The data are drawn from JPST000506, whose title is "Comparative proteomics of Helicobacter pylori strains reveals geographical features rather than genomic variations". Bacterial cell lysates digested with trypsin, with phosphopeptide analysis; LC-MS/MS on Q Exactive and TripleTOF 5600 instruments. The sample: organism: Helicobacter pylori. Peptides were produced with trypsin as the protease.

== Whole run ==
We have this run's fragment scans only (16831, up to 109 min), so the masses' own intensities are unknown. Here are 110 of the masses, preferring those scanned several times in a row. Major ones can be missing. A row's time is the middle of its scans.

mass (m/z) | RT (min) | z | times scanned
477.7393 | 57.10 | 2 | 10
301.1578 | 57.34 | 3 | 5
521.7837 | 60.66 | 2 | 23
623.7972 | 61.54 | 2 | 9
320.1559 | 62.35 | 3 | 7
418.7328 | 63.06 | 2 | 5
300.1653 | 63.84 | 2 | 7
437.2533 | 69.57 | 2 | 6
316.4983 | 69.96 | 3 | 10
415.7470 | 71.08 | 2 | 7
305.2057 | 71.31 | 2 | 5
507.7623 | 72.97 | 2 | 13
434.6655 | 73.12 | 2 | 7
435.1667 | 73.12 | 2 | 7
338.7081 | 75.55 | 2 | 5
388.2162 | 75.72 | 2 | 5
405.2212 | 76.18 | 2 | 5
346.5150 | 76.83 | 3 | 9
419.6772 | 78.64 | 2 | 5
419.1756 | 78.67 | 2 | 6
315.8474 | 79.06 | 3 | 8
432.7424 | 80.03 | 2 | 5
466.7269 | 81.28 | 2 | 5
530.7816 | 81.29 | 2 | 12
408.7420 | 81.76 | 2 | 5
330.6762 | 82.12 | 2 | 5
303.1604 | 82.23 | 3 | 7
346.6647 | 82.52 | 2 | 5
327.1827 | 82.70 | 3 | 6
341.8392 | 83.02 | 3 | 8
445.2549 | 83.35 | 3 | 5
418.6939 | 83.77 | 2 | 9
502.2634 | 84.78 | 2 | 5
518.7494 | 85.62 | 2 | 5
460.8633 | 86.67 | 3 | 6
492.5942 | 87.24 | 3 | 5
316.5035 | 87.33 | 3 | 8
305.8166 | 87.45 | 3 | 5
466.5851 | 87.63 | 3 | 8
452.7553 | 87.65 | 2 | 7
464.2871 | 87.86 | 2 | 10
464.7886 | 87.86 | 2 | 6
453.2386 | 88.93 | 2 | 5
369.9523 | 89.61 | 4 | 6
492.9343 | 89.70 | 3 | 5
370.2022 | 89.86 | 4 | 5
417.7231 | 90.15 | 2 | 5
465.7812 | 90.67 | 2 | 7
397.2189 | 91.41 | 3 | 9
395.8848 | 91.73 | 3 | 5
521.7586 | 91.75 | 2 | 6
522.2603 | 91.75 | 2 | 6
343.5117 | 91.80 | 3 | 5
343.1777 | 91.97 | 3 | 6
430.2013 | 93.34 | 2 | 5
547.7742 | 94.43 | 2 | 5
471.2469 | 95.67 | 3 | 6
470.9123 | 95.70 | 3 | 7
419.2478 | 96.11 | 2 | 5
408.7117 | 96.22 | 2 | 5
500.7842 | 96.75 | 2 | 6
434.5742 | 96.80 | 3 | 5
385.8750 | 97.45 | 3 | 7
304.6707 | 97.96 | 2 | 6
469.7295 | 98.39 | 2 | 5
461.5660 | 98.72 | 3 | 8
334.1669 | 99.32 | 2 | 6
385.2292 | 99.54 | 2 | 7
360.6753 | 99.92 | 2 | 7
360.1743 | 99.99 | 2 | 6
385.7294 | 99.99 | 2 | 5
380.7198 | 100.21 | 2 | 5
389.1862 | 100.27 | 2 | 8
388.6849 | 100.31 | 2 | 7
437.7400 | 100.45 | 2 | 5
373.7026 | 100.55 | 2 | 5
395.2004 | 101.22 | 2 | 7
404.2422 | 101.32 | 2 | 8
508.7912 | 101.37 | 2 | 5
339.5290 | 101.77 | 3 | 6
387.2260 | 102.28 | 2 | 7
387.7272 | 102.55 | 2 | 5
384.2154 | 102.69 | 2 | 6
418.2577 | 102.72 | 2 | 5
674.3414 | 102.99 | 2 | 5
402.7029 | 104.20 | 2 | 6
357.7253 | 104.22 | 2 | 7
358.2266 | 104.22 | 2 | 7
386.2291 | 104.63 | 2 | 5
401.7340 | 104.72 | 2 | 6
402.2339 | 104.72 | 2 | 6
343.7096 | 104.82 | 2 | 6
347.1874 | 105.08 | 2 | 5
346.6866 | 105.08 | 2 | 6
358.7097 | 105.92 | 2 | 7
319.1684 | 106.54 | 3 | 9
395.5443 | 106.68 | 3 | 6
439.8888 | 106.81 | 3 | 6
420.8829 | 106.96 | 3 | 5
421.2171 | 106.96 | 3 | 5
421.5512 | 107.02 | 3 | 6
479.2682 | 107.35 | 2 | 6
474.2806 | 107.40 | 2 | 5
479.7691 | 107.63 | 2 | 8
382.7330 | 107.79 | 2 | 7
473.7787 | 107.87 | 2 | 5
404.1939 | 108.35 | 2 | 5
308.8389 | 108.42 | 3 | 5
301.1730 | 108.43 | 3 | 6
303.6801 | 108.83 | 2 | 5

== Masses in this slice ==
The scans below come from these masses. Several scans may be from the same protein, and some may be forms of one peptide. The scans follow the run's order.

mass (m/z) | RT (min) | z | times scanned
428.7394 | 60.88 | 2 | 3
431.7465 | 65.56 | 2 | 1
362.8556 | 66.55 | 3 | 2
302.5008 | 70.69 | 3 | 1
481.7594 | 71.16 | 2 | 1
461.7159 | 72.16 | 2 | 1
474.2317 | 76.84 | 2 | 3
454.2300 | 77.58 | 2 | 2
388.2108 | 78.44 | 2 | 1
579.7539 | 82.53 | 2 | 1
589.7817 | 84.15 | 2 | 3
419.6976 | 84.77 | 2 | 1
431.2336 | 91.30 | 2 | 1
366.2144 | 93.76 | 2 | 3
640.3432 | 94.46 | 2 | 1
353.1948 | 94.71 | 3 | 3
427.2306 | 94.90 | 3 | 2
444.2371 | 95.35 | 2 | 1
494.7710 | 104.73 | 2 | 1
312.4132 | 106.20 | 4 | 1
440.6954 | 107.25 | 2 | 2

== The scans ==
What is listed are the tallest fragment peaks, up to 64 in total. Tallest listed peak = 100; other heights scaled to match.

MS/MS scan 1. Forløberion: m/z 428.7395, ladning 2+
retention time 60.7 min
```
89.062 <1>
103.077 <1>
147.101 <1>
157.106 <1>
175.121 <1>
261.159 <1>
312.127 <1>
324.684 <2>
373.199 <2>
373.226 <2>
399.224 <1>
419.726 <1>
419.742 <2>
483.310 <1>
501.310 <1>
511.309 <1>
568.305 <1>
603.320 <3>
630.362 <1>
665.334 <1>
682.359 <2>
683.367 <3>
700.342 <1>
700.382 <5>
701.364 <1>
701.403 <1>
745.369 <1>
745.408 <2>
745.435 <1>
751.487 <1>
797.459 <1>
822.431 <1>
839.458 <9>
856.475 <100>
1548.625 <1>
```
Annotation:
m/z 700.382: y7
m/z 683.367: y7-NH3
m/z 603.320: y6
m/z 419.742: prec-H2O++
m/z 682.359: b7
m/z 483.310: a5
m/z 175.121: y1
m/z 665.334: b7-NH3
m/z 511.309: b5
ID: RPGSIGNR
Chance of being right: 0.90

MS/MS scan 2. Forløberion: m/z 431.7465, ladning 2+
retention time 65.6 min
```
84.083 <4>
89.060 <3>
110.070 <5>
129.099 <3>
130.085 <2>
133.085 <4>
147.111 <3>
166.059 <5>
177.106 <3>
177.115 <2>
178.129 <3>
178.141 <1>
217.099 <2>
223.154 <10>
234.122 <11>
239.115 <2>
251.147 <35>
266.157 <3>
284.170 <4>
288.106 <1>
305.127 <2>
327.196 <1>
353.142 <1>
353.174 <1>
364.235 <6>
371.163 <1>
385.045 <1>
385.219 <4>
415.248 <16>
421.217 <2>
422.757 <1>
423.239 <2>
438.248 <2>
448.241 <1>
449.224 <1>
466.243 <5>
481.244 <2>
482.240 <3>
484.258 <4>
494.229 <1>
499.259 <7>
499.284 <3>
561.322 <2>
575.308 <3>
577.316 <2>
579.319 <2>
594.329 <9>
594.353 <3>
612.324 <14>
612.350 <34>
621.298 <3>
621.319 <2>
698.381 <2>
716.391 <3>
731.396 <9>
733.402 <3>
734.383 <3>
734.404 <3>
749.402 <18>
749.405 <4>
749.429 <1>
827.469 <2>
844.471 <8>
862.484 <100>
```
Annotation:
m/z 862.484: prec
m/z 251.147: b2
m/z 612.350: y5
m/z 223.154: a2
m/z 594.329: y5-H2O
m/z 731.396: y6-H2O
m/z 499.259: y4
m/z 364.235: b3
m/z 110.070: imm(H)
m/z 385.219: y3
m/z 284.170: y2
m/z 749.405: y6
m/z 147.111: y1
m/z 716.391: b6
m/z 482.240: y4-NH3
m/z 698.381: b6-H2O
m/z 481.244: y4-H2O
m/z 423.239: prec-NH3++
m/z 579.319: b5
m/z 130.085: y1-NH3
m/z 561.322: b5-H2O
ID: LHINTHK
Chance of being right: 0.99

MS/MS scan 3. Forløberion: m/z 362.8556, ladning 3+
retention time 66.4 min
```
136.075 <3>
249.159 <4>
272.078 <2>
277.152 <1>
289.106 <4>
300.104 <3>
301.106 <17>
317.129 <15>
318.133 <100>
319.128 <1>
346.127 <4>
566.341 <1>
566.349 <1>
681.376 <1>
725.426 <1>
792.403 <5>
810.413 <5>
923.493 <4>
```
Annotation:
m/z 810.413: y7
m/z 792.403: y7-H2O
m/z 923.493: y8
m/z 249.159: a2
m/z 136.075: imm(Y)
m/z 681.376: y6
m/z 566.341: y5
m/z 277.152: b2
ID: YLEDGPHKK
Chance of being right: 0.90

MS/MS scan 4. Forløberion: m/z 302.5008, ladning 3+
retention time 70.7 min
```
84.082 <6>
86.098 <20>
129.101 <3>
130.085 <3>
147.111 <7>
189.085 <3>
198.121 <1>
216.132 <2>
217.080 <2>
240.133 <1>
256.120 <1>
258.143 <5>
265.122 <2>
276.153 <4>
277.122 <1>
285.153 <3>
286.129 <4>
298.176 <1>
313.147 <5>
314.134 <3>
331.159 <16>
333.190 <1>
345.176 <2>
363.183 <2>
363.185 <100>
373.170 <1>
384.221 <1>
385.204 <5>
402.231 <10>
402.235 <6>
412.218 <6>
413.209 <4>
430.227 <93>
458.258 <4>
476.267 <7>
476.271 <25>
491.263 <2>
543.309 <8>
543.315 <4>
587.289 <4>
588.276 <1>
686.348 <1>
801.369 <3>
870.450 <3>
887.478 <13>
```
Annotation:
m/z 363.185: y3
m/z 430.227: b4
m/z 476.271: y4
m/z 86.098: imm(L/I)
m/z 331.159: b3
m/z 402.231: a4
m/z 147.111: y1
m/z 412.218: b4-H2O
m/z 258.143: y2-H2O
m/z 313.147: b3-H2O
m/z 276.153: y2
m/z 458.258: y4-H2O
m/z 413.209: b4-NH3
m/z 543.315: b5
m/z 129.101: y1-H2O
m/z 189.085: SE-CO internal
m/z 314.134: b3-NH3
m/z 130.085: y1-NH3
m/z 217.080: SE internal
m/z 345.176: y3-H2O
m/z 216.132: b2
m/z 198.121: b2-H2O
ID: KSDVLSEK
Chance of being right: 0.99

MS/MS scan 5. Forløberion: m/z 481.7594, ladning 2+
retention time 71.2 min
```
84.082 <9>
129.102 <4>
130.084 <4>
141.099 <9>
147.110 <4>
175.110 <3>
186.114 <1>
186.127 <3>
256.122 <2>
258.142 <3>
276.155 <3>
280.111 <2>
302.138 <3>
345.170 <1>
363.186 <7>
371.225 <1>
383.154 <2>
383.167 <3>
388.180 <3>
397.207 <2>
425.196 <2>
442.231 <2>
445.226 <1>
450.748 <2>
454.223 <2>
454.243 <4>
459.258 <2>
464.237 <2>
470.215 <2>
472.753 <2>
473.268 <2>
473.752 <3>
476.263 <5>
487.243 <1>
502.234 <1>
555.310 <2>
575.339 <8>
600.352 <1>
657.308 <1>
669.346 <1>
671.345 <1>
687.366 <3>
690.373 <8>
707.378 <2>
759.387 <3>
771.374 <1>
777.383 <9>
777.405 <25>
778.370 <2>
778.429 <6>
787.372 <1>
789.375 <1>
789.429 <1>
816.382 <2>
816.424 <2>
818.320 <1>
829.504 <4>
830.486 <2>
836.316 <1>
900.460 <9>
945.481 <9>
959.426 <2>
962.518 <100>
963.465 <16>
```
Relative to scan 4, this peptide measures about 57.02 Da heavier. Recurring here: scan 4's y1, y2, y3 and y4. Moved by the same mass: scan 4's b3 to 388.180, b4 to 487.243.
Annotation:
m/z 962.518: prec
m/z 777.405: y7
m/z 84.082: imm(K-NH3)
m/z 690.373: y6
m/z 575.339: y5
m/z 363.186: y3
m/z 476.263: y4
m/z 147.110: y1
m/z 129.102: y1-H2O
m/z 130.084: y1-NH3
m/z 186.127: b1
m/z 258.142: y2-H2O
m/z 388.180: b3
m/z 759.387: y7-H2O
m/z 687.366: b6
m/z 276.155: y2
m/z 472.753: prec-H2O++
m/z 816.424: b7
m/z 459.258: a4
m/z 470.215: b4-NH3
m/z 487.243: b4
m/z 345.170: y3-H2O
m/z 669.346: b6-H2O
ID: [+57.0215]-KSDVLSEK
Chance of being right: 0.70
Not ruled out: K[+57.0215]SDVLSEK - 0.20
Same sequence; the site is what is uncertain.

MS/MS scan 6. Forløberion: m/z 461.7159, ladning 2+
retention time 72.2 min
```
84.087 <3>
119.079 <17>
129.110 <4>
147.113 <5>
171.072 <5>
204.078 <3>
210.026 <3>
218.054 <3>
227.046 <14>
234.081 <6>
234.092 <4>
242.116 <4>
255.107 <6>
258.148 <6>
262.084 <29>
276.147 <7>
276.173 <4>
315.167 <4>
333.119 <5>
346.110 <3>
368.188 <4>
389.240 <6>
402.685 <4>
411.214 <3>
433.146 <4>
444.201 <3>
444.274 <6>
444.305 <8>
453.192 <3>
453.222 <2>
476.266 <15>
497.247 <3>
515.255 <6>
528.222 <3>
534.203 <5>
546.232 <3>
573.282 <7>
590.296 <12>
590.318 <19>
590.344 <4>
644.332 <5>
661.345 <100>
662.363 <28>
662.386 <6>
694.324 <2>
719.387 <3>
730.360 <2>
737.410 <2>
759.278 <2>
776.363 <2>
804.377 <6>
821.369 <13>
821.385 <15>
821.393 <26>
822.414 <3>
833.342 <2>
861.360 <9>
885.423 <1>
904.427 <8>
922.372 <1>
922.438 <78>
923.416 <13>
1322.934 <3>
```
Annotation:
m/z 661.345: y6
m/z 262.084: b2
m/z 590.318: y5
m/z 476.266: y4
m/z 821.385: y7
m/z 573.282: y5-NH3
m/z 258.148: y2-H2O
m/z 389.240: y3
m/z 147.113: y1
m/z 534.203: b5
m/z 644.332: y6-NH3
m/z 333.119: b3
m/z 234.092: a2
m/z 402.685: y7-NH3++
m/z 315.167: NSL internal
ID: TC[+57.0215]ANSLEK
Chance of being right: 0.99

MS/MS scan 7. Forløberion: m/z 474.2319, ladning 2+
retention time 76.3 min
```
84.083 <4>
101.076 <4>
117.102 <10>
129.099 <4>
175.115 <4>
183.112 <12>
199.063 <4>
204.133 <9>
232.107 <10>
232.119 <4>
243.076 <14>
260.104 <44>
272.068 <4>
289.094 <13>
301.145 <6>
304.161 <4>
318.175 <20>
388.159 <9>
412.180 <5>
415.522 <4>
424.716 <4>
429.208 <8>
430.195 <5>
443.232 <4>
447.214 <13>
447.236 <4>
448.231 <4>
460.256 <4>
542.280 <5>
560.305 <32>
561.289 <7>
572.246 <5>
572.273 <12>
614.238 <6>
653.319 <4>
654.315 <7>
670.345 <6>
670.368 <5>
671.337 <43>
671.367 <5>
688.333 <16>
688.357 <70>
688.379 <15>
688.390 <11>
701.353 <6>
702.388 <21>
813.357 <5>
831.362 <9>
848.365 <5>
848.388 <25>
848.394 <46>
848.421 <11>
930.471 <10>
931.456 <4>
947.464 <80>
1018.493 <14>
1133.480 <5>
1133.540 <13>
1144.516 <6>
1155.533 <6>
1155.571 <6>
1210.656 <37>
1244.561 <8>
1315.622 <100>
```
Annotation:
m/z 688.357: y6
m/z 848.394: y7
m/z 260.104: b2
m/z 671.337: y6-NH3
m/z 560.305: y5
m/z 318.175: y3
m/z 447.214: y4
m/z 232.107: a2
m/z 204.133: y2
m/z 388.159: b3
m/z 831.362: y7-NH3
m/z 429.208: y4-H2O
m/z 301.145: y3-NH3
m/z 670.345: y6-H2O
m/z 430.195: y4-NH3
m/z 542.280: y5-H2O
ID: VC[+57.0215]QLENGK
Chance of being right: 0.99

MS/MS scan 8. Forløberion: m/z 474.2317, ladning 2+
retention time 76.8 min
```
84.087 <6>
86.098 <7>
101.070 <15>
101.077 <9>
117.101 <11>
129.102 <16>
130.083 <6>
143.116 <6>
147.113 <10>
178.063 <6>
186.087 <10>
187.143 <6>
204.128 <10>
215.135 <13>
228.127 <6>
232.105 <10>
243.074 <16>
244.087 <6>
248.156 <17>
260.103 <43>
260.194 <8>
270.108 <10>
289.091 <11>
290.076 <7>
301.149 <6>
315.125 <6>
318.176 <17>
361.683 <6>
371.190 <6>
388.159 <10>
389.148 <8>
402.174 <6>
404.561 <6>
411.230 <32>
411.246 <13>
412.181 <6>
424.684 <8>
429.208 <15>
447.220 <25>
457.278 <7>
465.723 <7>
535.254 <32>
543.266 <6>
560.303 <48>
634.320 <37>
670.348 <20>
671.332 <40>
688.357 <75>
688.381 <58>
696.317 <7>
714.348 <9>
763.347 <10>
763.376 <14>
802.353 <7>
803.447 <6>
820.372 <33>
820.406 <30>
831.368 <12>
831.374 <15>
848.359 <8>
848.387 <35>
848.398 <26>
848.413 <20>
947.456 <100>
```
Same precursor as scan 7. Shared peaks include scan 7's b2, b3, y3, y4, y5, y6 and y7.
Annotation:
m/z 947.456: prec
m/z 688.357: y6
m/z 560.303: y5
m/z 260.103: b2
m/z 671.332: y6-NH3
m/z 848.398: y7
m/z 447.220: y4
m/z 670.348: y6-H2O
m/z 318.176: y3
m/z 129.102: y1-H2O
m/z 429.208: y4-H2O
m/z 101.070: imm(Q)
m/z 831.368: y7-NH3
m/z 147.113: y1
m/z 388.159: b3
m/z 86.098: imm(L/I)
m/z 465.723: prec-NH3++
m/z 301.149: y3-NH3
m/z 371.190: QLE internal
ID: VC[+57.0215]QLENGK
Chance of being right: 0.99

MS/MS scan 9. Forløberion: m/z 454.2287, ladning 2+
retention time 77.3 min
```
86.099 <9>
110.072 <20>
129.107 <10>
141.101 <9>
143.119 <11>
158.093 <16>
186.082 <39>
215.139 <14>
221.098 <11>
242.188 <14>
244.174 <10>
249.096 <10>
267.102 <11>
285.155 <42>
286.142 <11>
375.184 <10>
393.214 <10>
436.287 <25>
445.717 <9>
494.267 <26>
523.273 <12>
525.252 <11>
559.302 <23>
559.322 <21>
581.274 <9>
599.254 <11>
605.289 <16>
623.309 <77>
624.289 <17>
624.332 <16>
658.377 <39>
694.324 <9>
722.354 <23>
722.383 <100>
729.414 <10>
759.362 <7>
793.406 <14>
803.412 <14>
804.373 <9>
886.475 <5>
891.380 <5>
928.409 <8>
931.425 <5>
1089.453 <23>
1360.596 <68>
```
Annotation:
m/z 722.383: y6
m/z 623.309: y5
m/z 285.155: b3
m/z 658.377: y6-CH4SO
m/z 494.267: y4
m/z 605.289: y5-H2O
m/z 158.093: a2
m/z 793.406: y7
m/z 393.214: y3
m/z 729.414: y7-CH4SO
m/z 445.717: prec-NH3++
ID: NAVETM[+15.9949]VK
Chance of being right: 0.99

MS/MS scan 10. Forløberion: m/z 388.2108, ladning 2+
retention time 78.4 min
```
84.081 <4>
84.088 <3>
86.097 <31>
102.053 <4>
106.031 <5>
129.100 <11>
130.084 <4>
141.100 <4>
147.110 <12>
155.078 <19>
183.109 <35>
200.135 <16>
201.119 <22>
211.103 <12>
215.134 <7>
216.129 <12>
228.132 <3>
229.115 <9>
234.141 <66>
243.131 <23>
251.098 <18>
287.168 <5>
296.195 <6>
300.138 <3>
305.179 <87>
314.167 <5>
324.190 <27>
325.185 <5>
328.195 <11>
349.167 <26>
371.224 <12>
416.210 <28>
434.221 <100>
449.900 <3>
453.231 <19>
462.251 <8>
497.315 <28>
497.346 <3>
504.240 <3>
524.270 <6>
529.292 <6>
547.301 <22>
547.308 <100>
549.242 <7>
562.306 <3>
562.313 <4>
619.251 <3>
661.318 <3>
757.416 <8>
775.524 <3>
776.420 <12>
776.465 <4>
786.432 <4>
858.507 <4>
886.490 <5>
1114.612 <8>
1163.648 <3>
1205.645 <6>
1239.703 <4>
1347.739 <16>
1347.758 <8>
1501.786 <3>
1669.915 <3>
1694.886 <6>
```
Annotation:
m/z 434.221: y4
m/z 547.308: y5
m/z 305.179: y3
m/z 234.141: y2
m/z 86.097: imm(L/I)
m/z 416.210: y4-H2O
m/z 324.190: b3-H2O
m/z 243.131: LE internal
m/z 201.119: a2
m/z 453.231: b4-H2O
m/z 216.129: y2-H2O
m/z 147.110: y1
m/z 211.103: b2-H2O
m/z 129.100: y1-H2O
m/z 229.115: b2
m/z 529.292: y5-H2O
m/z 524.270: b5-H2O
m/z 287.168: y3-H2O
m/z 314.167: LEA internal
m/z 130.084: y1-NH3
m/z 102.053: a1
ID: EVLEASK
Chance of being right: 0.90

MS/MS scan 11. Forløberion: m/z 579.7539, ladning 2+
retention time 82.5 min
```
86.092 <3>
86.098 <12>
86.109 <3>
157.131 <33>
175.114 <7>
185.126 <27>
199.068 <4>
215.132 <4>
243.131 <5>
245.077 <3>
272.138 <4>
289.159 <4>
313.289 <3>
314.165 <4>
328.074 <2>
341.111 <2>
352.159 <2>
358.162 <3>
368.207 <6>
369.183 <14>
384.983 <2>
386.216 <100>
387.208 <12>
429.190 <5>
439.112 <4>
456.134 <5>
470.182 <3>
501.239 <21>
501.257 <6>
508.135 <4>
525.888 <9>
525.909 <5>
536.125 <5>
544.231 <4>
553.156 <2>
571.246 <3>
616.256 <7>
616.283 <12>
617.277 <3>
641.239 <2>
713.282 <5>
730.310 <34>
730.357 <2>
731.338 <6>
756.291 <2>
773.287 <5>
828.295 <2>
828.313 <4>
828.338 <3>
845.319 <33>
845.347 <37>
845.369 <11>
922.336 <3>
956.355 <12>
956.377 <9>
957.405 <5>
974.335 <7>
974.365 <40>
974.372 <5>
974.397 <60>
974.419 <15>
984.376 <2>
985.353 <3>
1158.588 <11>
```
Annotation:
m/z 386.216: y3
m/z 845.347: y7
m/z 730.310: y6
m/z 157.131: a2
m/z 185.126: b2
m/z 501.239: y4
m/z 369.183: y3-NH3
m/z 86.098: imm(L/I)
m/z 956.377: y8-H2O
m/z 616.256: y5
m/z 974.372: y8
m/z 713.282: y6-NH3
m/z 429.190: b4
m/z 773.287: b7
m/z 243.131: LE internal
m/z 289.159: y2
m/z 314.165: b3
m/z 272.138: y2-NH3
m/z 544.231: y9++
m/z 828.313: y7-NH3
m/z 571.246: prec-NH3++
m/z 984.376: b9
m/z 641.239: b6-NH3
ID: ALEDNDDPNR
Chance of being right: 0.99

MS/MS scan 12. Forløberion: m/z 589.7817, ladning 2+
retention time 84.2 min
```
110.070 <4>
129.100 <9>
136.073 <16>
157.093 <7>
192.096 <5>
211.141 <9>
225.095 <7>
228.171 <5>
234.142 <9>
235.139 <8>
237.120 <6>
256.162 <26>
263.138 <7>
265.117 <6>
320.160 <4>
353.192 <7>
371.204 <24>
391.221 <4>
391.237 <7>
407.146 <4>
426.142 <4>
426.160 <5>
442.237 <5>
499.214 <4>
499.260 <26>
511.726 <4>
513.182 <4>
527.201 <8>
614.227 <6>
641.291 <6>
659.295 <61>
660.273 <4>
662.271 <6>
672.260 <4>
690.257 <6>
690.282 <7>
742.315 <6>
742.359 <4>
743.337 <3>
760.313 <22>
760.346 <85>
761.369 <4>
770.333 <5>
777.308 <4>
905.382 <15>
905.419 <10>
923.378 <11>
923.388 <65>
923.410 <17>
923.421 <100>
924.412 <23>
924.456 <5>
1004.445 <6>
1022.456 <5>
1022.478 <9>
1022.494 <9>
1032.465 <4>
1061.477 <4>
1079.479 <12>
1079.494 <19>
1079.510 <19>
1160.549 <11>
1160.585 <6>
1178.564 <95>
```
Annotation:
m/z 1178.564: prec
m/z 760.346: y7
m/z 659.295: y6
m/z 499.260: y5
m/z 256.162: b3
m/z 371.204: y3
m/z 1079.494: y10
m/z 923.410: y8
m/z 905.382: y8-H2O
m/z 129.100: a2
m/z 1022.478: y9
m/z 234.142: y2
m/z 353.192: y3-H2O
m/z 641.291: y6-H2O
m/z 1004.445: y9-H2O
m/z 442.237: y4
m/z 228.171: a3
m/z 1061.477: y10-H2O
m/z 320.160: GVY internal
m/z 110.070: imm(H)
m/z 1032.465: b10
ID: VGVYTC[+57.0215]GAHSK
Chance of being right: 0.99

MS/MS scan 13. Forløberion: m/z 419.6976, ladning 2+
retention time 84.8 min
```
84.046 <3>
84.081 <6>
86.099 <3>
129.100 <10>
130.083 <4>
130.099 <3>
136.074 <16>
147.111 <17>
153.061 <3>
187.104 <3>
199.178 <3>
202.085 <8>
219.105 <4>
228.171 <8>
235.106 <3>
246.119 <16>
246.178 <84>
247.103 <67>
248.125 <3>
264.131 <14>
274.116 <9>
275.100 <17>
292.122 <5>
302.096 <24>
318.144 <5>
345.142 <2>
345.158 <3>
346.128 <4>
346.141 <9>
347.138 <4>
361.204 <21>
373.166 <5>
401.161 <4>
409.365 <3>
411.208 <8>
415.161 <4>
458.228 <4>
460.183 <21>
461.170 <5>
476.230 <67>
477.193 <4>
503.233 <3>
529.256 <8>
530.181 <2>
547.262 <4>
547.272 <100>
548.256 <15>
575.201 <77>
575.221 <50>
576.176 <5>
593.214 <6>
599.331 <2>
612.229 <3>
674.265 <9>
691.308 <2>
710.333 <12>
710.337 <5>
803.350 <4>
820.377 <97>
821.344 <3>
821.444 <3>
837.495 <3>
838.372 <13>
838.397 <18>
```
Annotation:
m/z 547.272: y5
m/z 246.178: y2
m/z 575.201: b5-H2O
m/z 476.230: y4
m/z 302.096: ADD internal
m/z 361.204: y3
m/z 460.183: b4-H2O
m/z 275.100: b2-NH3
m/z 147.111: y1
m/z 136.074: imm(Y)
m/z 264.131: a2
m/z 129.100: y1-H2O
m/z 274.116: b2-H2O
m/z 674.265: b6-H2O
m/z 346.141: b3-NH3
m/z 529.256: y5-H2O
m/z 593.214: b5
m/z 84.081: imm(K-NH3)
m/z 461.170: b4-NH3
m/z 292.122: b2
m/z 710.337: y6
m/z 576.176: b5-NH3
m/z 130.083: y1-NH3
m/z 458.228: y4-H2O
m/z 401.161: ADDV internal
m/z 345.158: b3-H2O
m/z 235.106: YA internal
ID: QYADDVK
Chance of being right: 0.99

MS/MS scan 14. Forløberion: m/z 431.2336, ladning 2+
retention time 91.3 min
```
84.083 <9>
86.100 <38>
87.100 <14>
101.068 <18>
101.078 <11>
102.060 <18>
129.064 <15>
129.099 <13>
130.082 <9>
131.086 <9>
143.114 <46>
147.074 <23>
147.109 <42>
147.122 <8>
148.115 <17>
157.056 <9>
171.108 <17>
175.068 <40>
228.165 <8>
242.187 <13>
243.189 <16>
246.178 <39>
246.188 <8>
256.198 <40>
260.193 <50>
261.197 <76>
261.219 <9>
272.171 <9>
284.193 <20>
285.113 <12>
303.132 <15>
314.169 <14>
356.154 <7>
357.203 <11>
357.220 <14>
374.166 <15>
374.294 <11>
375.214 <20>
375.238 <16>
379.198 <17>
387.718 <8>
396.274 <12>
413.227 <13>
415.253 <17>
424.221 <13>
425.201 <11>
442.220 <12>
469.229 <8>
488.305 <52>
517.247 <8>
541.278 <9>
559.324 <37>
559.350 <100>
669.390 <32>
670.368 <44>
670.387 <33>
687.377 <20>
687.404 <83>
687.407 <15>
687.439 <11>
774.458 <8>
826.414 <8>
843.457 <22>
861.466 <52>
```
Annotation:
m/z 559.350: y5
m/z 687.404: y6
m/z 861.466: prec
m/z 488.305: y4
m/z 670.368: y6-NH3
m/z 246.178: y2
m/z 669.390: y6-H2O
m/z 147.074: a2
m/z 374.166: b4
m/z 303.132: b3
m/z 357.220: y3-H2O
m/z 314.169: ALE internal
m/z 387.718: y7++
m/z 356.154: b4-H2O
ID: SSQALEVK
Chance of being right: 0.99

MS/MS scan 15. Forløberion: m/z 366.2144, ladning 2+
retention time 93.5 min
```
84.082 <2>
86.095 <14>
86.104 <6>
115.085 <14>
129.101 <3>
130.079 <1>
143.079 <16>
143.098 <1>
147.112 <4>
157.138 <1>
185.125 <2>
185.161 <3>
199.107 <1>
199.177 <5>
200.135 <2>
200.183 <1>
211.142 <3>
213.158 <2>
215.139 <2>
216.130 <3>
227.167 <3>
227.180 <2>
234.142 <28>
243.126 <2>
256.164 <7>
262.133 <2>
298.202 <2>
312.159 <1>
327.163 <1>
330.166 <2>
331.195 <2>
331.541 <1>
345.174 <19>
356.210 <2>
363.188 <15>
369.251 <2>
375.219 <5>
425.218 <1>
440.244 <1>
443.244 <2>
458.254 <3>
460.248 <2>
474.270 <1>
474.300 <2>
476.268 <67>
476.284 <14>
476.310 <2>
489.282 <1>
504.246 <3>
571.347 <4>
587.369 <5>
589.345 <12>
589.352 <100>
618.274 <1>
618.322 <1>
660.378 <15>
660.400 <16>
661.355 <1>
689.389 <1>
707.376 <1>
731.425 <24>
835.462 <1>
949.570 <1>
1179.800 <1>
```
Annotation:
m/z 589.352: y5
m/z 476.268: y4
m/z 234.142: y2
m/z 731.425: prec
m/z 345.174: y3-H2O
m/z 660.400: y6
m/z 143.079: b2
m/z 363.188: y3
m/z 86.095: imm(L/I)
m/z 115.085: a2
m/z 256.164: b3
m/z 147.112: y1
m/z 571.347: y5-H2O
m/z 216.130: y2-H2O
m/z 129.101: y1-H2O
m/z 458.254: y4-H2O
m/z 369.251: b4
m/z 330.166: LES internal
m/z 443.244: ILES internal
ID: AAILESK
Chance of being right: 0.99

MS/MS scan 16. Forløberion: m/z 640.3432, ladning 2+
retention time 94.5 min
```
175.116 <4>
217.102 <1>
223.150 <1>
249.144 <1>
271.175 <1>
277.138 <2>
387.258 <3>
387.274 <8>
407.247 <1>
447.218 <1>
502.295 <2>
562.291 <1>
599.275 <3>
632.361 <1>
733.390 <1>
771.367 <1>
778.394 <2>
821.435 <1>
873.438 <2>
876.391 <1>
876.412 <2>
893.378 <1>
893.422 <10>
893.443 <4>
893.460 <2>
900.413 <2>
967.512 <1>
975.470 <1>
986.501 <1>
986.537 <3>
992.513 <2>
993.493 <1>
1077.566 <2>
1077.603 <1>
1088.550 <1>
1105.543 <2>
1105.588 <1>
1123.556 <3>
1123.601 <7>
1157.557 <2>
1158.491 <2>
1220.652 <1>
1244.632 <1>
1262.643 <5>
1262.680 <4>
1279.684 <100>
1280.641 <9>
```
Annotation:
m/z 1279.684: prec
m/z 893.422: b7
m/z 387.274: y3
m/z 1123.601: y9
m/z 175.116: y1
m/z 986.537: y8
m/z 502.295: y4
m/z 873.438: y7
m/z 277.138: b2-NH3
m/z 778.394: b6
m/z 562.291: y9++
m/z 1088.550: b9-NH3
m/z 407.247: b3
m/z 1105.588: b9
m/z 271.175: y2-NH3
m/z 447.218: b7++
m/z 975.470: b8-NH3
m/z 876.391: b7-NH3
ID: RHIQNEDVLR
Chance of being right: 0.99

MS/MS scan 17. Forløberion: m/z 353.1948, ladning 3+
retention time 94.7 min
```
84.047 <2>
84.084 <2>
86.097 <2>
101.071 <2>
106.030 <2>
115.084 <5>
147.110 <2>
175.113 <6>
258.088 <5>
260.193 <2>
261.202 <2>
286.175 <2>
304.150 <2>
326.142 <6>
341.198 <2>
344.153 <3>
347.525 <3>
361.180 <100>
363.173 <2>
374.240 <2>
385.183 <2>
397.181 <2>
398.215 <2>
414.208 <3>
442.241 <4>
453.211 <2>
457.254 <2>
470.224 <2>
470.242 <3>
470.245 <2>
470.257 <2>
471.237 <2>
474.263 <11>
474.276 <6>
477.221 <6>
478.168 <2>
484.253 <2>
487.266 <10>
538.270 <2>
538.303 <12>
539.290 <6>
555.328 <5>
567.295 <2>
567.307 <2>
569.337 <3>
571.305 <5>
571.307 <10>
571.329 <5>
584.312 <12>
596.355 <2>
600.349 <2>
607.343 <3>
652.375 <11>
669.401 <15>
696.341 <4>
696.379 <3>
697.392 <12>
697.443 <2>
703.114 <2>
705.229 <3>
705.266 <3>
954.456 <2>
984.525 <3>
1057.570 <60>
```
Annotation: no ion series assigned
ID: none found

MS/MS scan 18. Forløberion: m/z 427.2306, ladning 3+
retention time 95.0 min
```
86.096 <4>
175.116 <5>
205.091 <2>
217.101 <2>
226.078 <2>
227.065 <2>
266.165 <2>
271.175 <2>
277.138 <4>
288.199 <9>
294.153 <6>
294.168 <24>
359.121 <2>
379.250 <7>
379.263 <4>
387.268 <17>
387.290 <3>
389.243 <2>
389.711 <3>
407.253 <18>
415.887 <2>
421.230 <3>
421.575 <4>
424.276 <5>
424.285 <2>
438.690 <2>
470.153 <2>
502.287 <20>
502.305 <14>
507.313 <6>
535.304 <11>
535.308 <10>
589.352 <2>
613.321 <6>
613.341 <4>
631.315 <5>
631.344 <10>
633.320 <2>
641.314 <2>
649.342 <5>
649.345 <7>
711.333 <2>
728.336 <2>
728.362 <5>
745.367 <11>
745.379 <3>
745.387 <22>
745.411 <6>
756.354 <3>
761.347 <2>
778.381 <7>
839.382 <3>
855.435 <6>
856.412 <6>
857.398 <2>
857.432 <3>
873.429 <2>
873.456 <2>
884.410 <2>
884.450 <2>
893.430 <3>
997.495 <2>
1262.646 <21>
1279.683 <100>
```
The same neutral mass as scan 16, in a different charge state. The peaks in common include scan 16's b3, b6, b7, y1, y3, y4 and y7.
Annotation:
m/z 1279.683: prec
m/z 294.168: b2
m/z 745.387: y6
m/z 407.253: b3
m/z 387.268: y3
m/z 502.305: y4
m/z 631.344: y5
m/z 535.308: b4
m/z 288.199: y2
m/z 649.345: b5
m/z 778.381: b6
m/z 856.412: y7-NH3
m/z 855.435: y7-H2O
m/z 507.313: a4
m/z 613.321: y5-H2O
m/z 728.362: y6-NH3
m/z 175.116: y1
m/z 379.263: a3
m/z 86.096: imm(L/I)
m/z 277.138: b2-NH3
m/z 893.430: b7
m/z 421.230: prec-H2O+++
m/z 271.175: y2-NH3
m/z 873.429: y7
m/z 389.243: b3-H2O
m/z 359.121: NED internal
ID: RHIQNEDVLR
Chance of being right: 0.99

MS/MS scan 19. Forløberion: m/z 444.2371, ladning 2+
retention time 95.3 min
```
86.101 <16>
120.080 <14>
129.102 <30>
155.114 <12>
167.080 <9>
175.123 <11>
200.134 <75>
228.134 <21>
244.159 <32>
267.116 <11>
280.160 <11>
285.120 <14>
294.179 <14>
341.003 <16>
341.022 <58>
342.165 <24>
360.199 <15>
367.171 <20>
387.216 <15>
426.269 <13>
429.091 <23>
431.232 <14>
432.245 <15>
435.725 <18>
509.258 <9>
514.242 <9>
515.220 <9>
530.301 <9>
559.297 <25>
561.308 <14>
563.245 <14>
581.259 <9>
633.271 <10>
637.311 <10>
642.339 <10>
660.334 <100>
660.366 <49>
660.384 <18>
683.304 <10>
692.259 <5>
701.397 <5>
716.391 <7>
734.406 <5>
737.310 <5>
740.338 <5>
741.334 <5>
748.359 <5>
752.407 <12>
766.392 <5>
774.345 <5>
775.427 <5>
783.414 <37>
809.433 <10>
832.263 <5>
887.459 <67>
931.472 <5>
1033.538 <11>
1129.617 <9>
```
Annotation:
m/z 660.334: y5
m/z 200.134: a2
m/z 129.102: y1-H2O
m/z 559.297: y4
m/z 228.134: b2
m/z 367.171: TQH internal
m/z 435.725: prec-NH3++
m/z 387.216: y6++
m/z 120.080: imm(F)
m/z 294.179: y2
m/z 431.232: y3
m/z 642.339: y5-H2O
ID: NITQHFK
Chance of being right: 0.95

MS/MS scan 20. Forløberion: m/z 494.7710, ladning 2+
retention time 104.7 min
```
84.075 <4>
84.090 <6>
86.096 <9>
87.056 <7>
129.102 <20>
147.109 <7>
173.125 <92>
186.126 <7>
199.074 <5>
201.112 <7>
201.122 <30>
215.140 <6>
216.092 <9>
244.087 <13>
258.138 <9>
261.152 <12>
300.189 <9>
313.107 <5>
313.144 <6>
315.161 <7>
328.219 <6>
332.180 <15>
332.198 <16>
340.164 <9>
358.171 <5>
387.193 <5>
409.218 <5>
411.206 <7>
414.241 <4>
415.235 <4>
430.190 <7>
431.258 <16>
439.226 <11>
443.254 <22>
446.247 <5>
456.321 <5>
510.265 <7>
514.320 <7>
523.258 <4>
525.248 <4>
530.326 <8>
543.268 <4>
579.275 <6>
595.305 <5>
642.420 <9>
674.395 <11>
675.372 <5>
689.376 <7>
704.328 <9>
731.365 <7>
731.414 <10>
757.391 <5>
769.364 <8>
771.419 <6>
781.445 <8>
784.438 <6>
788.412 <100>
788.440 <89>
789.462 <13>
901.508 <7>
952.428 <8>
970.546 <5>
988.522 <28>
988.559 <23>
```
Annotation:
m/z 788.440: y9
m/z 201.122: b2
m/z 129.102: y1-H2O
m/z 332.198: y3
m/z 431.258: y4
m/z 261.152: y2
m/z 674.395: y7
m/z 731.414: y8
m/z 86.096: imm(L/I)
m/z 530.326: y5
m/z 901.508: y10
m/z 87.056: imm(N)
m/z 315.161: b4
m/z 414.241: y4-NH3
ID: SLGGGSVVANK
Chance of being right: 0.99

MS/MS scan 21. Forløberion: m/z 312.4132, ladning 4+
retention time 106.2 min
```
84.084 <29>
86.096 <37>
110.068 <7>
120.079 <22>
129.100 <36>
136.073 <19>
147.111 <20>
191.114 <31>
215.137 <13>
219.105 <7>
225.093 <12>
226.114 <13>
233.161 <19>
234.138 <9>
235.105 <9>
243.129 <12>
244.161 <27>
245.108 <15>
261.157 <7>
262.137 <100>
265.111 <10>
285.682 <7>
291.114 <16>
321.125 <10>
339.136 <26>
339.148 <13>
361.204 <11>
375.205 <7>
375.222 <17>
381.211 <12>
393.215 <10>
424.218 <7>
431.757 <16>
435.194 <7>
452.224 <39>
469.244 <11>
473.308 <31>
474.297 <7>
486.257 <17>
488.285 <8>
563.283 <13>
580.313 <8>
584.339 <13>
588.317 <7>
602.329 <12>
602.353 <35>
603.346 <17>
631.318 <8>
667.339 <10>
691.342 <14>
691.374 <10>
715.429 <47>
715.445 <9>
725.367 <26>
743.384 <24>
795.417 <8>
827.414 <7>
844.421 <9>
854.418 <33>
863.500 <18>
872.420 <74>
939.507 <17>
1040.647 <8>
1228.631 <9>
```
Annotation:
m/z 262.137: y2
m/z 872.420: b7
m/z 452.224: b4
m/z 86.096: imm(L/I)
m/z 129.100: y1-H2O
m/z 854.418: b7-H2O
m/z 725.367: b6-H2O
m/z 339.136: b3
m/z 743.384: b6
m/z 147.111: y1
m/z 136.073: imm(Y)
m/z 375.222: y3
m/z 486.257: y4-H2O
m/z 245.108: y2-NH3
m/z 563.283: b5-NH3
m/z 225.093: b2
m/z 321.125: b3-H2O
m/z 667.339: y5
m/z 844.421: a7
m/z 795.417: y6
m/z 580.313: b5
m/z 435.194: b4-NH3
m/z 110.068: imm(H)
ID: HSNIKYELDK
Chance of being right: 0.99

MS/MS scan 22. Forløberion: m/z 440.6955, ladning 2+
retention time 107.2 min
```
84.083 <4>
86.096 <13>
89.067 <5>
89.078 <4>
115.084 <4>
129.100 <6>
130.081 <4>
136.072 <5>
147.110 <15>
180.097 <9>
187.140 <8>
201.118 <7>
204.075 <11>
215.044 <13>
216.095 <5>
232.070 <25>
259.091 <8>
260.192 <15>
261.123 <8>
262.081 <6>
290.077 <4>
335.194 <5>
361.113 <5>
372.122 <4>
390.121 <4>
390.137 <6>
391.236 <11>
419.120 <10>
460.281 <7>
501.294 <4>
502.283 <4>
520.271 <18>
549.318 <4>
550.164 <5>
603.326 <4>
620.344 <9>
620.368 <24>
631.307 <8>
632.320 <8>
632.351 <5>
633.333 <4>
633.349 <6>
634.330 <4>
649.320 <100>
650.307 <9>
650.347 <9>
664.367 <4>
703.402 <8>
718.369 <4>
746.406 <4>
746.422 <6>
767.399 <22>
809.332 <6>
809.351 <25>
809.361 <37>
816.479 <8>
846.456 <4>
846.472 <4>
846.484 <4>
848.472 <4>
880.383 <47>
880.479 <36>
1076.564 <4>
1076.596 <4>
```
Annotation:
m/z 649.320: y5
m/z 880.383: prec
m/z 809.351: y6
m/z 232.070: b2
m/z 520.271: y4
m/z 260.192: y2
m/z 147.110: y1
m/z 86.096: imm(L/I)
m/z 204.075: a2
m/z 391.236: y3
m/z 419.120: C[+57.0215]EE internal
m/z 631.307: y5-H2O
m/z 129.100: y1-H2O
m/z 361.113: b3
ID: AC[+57.0215]EEMLK
Chance of being right: 0.99

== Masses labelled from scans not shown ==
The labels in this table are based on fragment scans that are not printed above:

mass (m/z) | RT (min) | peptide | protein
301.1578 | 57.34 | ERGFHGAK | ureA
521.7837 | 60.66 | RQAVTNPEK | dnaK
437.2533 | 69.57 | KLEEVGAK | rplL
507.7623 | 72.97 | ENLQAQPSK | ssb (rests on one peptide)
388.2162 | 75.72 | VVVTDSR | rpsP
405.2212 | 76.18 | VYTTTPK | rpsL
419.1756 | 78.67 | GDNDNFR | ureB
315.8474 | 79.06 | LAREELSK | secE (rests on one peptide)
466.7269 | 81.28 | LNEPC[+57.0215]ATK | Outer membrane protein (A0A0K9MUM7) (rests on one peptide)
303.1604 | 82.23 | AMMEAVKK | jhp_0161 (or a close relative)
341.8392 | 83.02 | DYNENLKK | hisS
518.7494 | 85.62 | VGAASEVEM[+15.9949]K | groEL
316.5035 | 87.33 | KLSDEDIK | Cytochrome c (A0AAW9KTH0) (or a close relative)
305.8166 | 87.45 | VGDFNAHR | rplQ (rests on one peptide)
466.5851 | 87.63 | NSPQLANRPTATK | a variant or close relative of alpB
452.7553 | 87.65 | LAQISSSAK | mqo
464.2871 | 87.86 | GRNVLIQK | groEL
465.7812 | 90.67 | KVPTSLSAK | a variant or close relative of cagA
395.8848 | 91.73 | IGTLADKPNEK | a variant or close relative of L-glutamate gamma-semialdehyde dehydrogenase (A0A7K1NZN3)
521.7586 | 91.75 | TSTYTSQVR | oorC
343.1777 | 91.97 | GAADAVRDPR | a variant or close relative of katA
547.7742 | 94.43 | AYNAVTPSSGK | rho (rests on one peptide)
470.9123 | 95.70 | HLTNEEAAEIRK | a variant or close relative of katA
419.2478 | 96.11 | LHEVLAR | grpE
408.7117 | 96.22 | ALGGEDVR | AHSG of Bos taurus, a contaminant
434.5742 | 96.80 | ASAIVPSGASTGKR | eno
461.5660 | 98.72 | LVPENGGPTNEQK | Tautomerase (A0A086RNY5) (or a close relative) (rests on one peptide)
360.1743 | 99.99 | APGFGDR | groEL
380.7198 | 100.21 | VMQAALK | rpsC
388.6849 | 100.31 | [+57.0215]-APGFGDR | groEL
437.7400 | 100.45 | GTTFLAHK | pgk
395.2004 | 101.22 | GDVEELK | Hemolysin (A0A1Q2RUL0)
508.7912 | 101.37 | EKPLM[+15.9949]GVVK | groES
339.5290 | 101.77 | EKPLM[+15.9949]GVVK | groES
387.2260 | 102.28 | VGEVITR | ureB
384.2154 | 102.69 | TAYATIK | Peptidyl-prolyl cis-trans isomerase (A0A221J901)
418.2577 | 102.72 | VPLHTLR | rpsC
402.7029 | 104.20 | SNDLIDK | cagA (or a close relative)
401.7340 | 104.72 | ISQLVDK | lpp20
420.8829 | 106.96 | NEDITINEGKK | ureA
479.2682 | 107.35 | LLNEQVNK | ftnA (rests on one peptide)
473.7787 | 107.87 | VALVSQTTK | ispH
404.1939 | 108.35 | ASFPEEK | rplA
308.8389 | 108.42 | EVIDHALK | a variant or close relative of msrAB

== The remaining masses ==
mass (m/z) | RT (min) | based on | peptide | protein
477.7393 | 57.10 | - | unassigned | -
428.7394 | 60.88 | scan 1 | RPGSIGNR | rplC
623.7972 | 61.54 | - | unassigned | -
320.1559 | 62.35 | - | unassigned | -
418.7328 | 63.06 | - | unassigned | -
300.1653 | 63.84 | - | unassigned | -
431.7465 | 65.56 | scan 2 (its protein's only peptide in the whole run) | LHINTHK | Hydantoinase/oxoprolinase family protein (A0ABD7CCN3) (rests on one peptide)
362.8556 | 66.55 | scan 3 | YLEDGPHKK | lon
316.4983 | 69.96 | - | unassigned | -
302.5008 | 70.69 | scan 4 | KSDVLSEK | exbB
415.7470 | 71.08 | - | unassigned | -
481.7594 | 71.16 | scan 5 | [+57.0215]-KSDVLSEK (site uncertain) | exbB
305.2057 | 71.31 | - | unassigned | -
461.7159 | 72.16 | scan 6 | TC[+57.0215]ANSLEK | pepA
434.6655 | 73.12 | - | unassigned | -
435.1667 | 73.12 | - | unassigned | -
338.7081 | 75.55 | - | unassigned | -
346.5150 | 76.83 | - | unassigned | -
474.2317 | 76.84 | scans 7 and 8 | VC[+57.0215]QLENGK | rplC
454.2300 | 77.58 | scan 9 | NAVETM[+15.9949]VK | Enoyl-ACP reductase (A0A1Q4N084)
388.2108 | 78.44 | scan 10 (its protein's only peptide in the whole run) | EVLEASK | DUF2156 domain-containing protein (A0A7K1NZ27) (rests on one peptide)
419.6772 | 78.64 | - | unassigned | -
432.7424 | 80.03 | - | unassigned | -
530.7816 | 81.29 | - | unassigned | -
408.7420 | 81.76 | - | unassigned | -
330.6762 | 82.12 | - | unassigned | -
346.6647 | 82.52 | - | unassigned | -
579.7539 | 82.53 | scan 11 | ALEDNDDPNR | lon
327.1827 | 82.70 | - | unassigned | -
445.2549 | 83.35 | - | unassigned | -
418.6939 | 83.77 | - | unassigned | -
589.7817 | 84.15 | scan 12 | VGVYTC[+57.0215]GAHSK | pepA
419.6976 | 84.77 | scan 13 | QYADDVK | panB
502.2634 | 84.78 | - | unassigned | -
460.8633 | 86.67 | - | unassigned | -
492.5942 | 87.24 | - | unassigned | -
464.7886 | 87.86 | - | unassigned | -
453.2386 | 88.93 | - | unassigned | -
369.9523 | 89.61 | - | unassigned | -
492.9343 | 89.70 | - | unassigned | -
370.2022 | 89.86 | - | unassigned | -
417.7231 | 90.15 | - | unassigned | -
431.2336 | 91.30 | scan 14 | SSQALEVK | Peptidase M23 (A0A2A6XGI0)
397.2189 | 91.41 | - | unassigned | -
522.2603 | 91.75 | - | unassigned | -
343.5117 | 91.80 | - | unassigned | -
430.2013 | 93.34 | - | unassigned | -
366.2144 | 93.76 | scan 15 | AAILESK | pheT
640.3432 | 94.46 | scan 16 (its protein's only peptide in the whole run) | RHIQNEDVLR | pdxJ (rests on one peptide)
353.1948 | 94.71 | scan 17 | unassigned | -
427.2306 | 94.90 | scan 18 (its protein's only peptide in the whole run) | RHIQNEDVLR | pdxJ (rests on one peptide)
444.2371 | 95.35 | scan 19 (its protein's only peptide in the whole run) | NITQHFK | DUF262 domain-containing protein (A0AAE7APQ2) (rests on one peptide)
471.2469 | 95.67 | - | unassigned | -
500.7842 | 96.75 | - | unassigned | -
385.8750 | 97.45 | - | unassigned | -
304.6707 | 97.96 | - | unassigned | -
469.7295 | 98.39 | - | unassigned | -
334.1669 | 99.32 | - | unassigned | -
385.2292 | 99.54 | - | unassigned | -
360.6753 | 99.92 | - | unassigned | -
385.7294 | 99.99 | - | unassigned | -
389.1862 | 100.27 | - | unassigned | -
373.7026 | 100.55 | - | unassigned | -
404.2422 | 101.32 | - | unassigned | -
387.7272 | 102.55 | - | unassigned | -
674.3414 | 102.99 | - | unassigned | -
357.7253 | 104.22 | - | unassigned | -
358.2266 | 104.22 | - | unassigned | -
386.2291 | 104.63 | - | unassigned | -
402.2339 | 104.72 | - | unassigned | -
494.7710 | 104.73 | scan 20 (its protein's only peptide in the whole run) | SLGGGSVVANK | TonB-dependent receptor (A0A1Q9JC68) (rests on one peptide)
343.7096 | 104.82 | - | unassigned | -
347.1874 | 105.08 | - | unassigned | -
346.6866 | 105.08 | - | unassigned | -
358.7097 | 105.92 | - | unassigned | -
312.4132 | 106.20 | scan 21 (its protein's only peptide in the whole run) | HSNIKYELDK | ppa (rests on one peptide)
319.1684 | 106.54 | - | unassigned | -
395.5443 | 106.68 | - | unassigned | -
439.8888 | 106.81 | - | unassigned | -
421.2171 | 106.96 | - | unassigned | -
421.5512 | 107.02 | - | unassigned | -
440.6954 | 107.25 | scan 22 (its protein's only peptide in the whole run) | AC[+57.0215]EEMLK | cadA (rests on one peptide)
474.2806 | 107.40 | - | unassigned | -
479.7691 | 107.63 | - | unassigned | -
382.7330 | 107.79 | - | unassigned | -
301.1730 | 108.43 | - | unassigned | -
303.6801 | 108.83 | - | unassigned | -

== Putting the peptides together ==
- Scans 1, 7 and 8: 2 peptides of Large ribosomal subunit protein uL3 (rplC, P56031). These scans cover residues 31-38 and 128-135 of its 191 residues.
- Scans 3 and 11: 2 peptides of Lon protease (lon, A0A6F8EKQ1). These scans cover residues 153-162 and 571-579 of its 834 residues.
- Scans 6 and 12: 2 peptides of Cytosol aminopeptidase (pepA, O25294). These scans cover residues 91-101 and 151-158 of its 496 residues.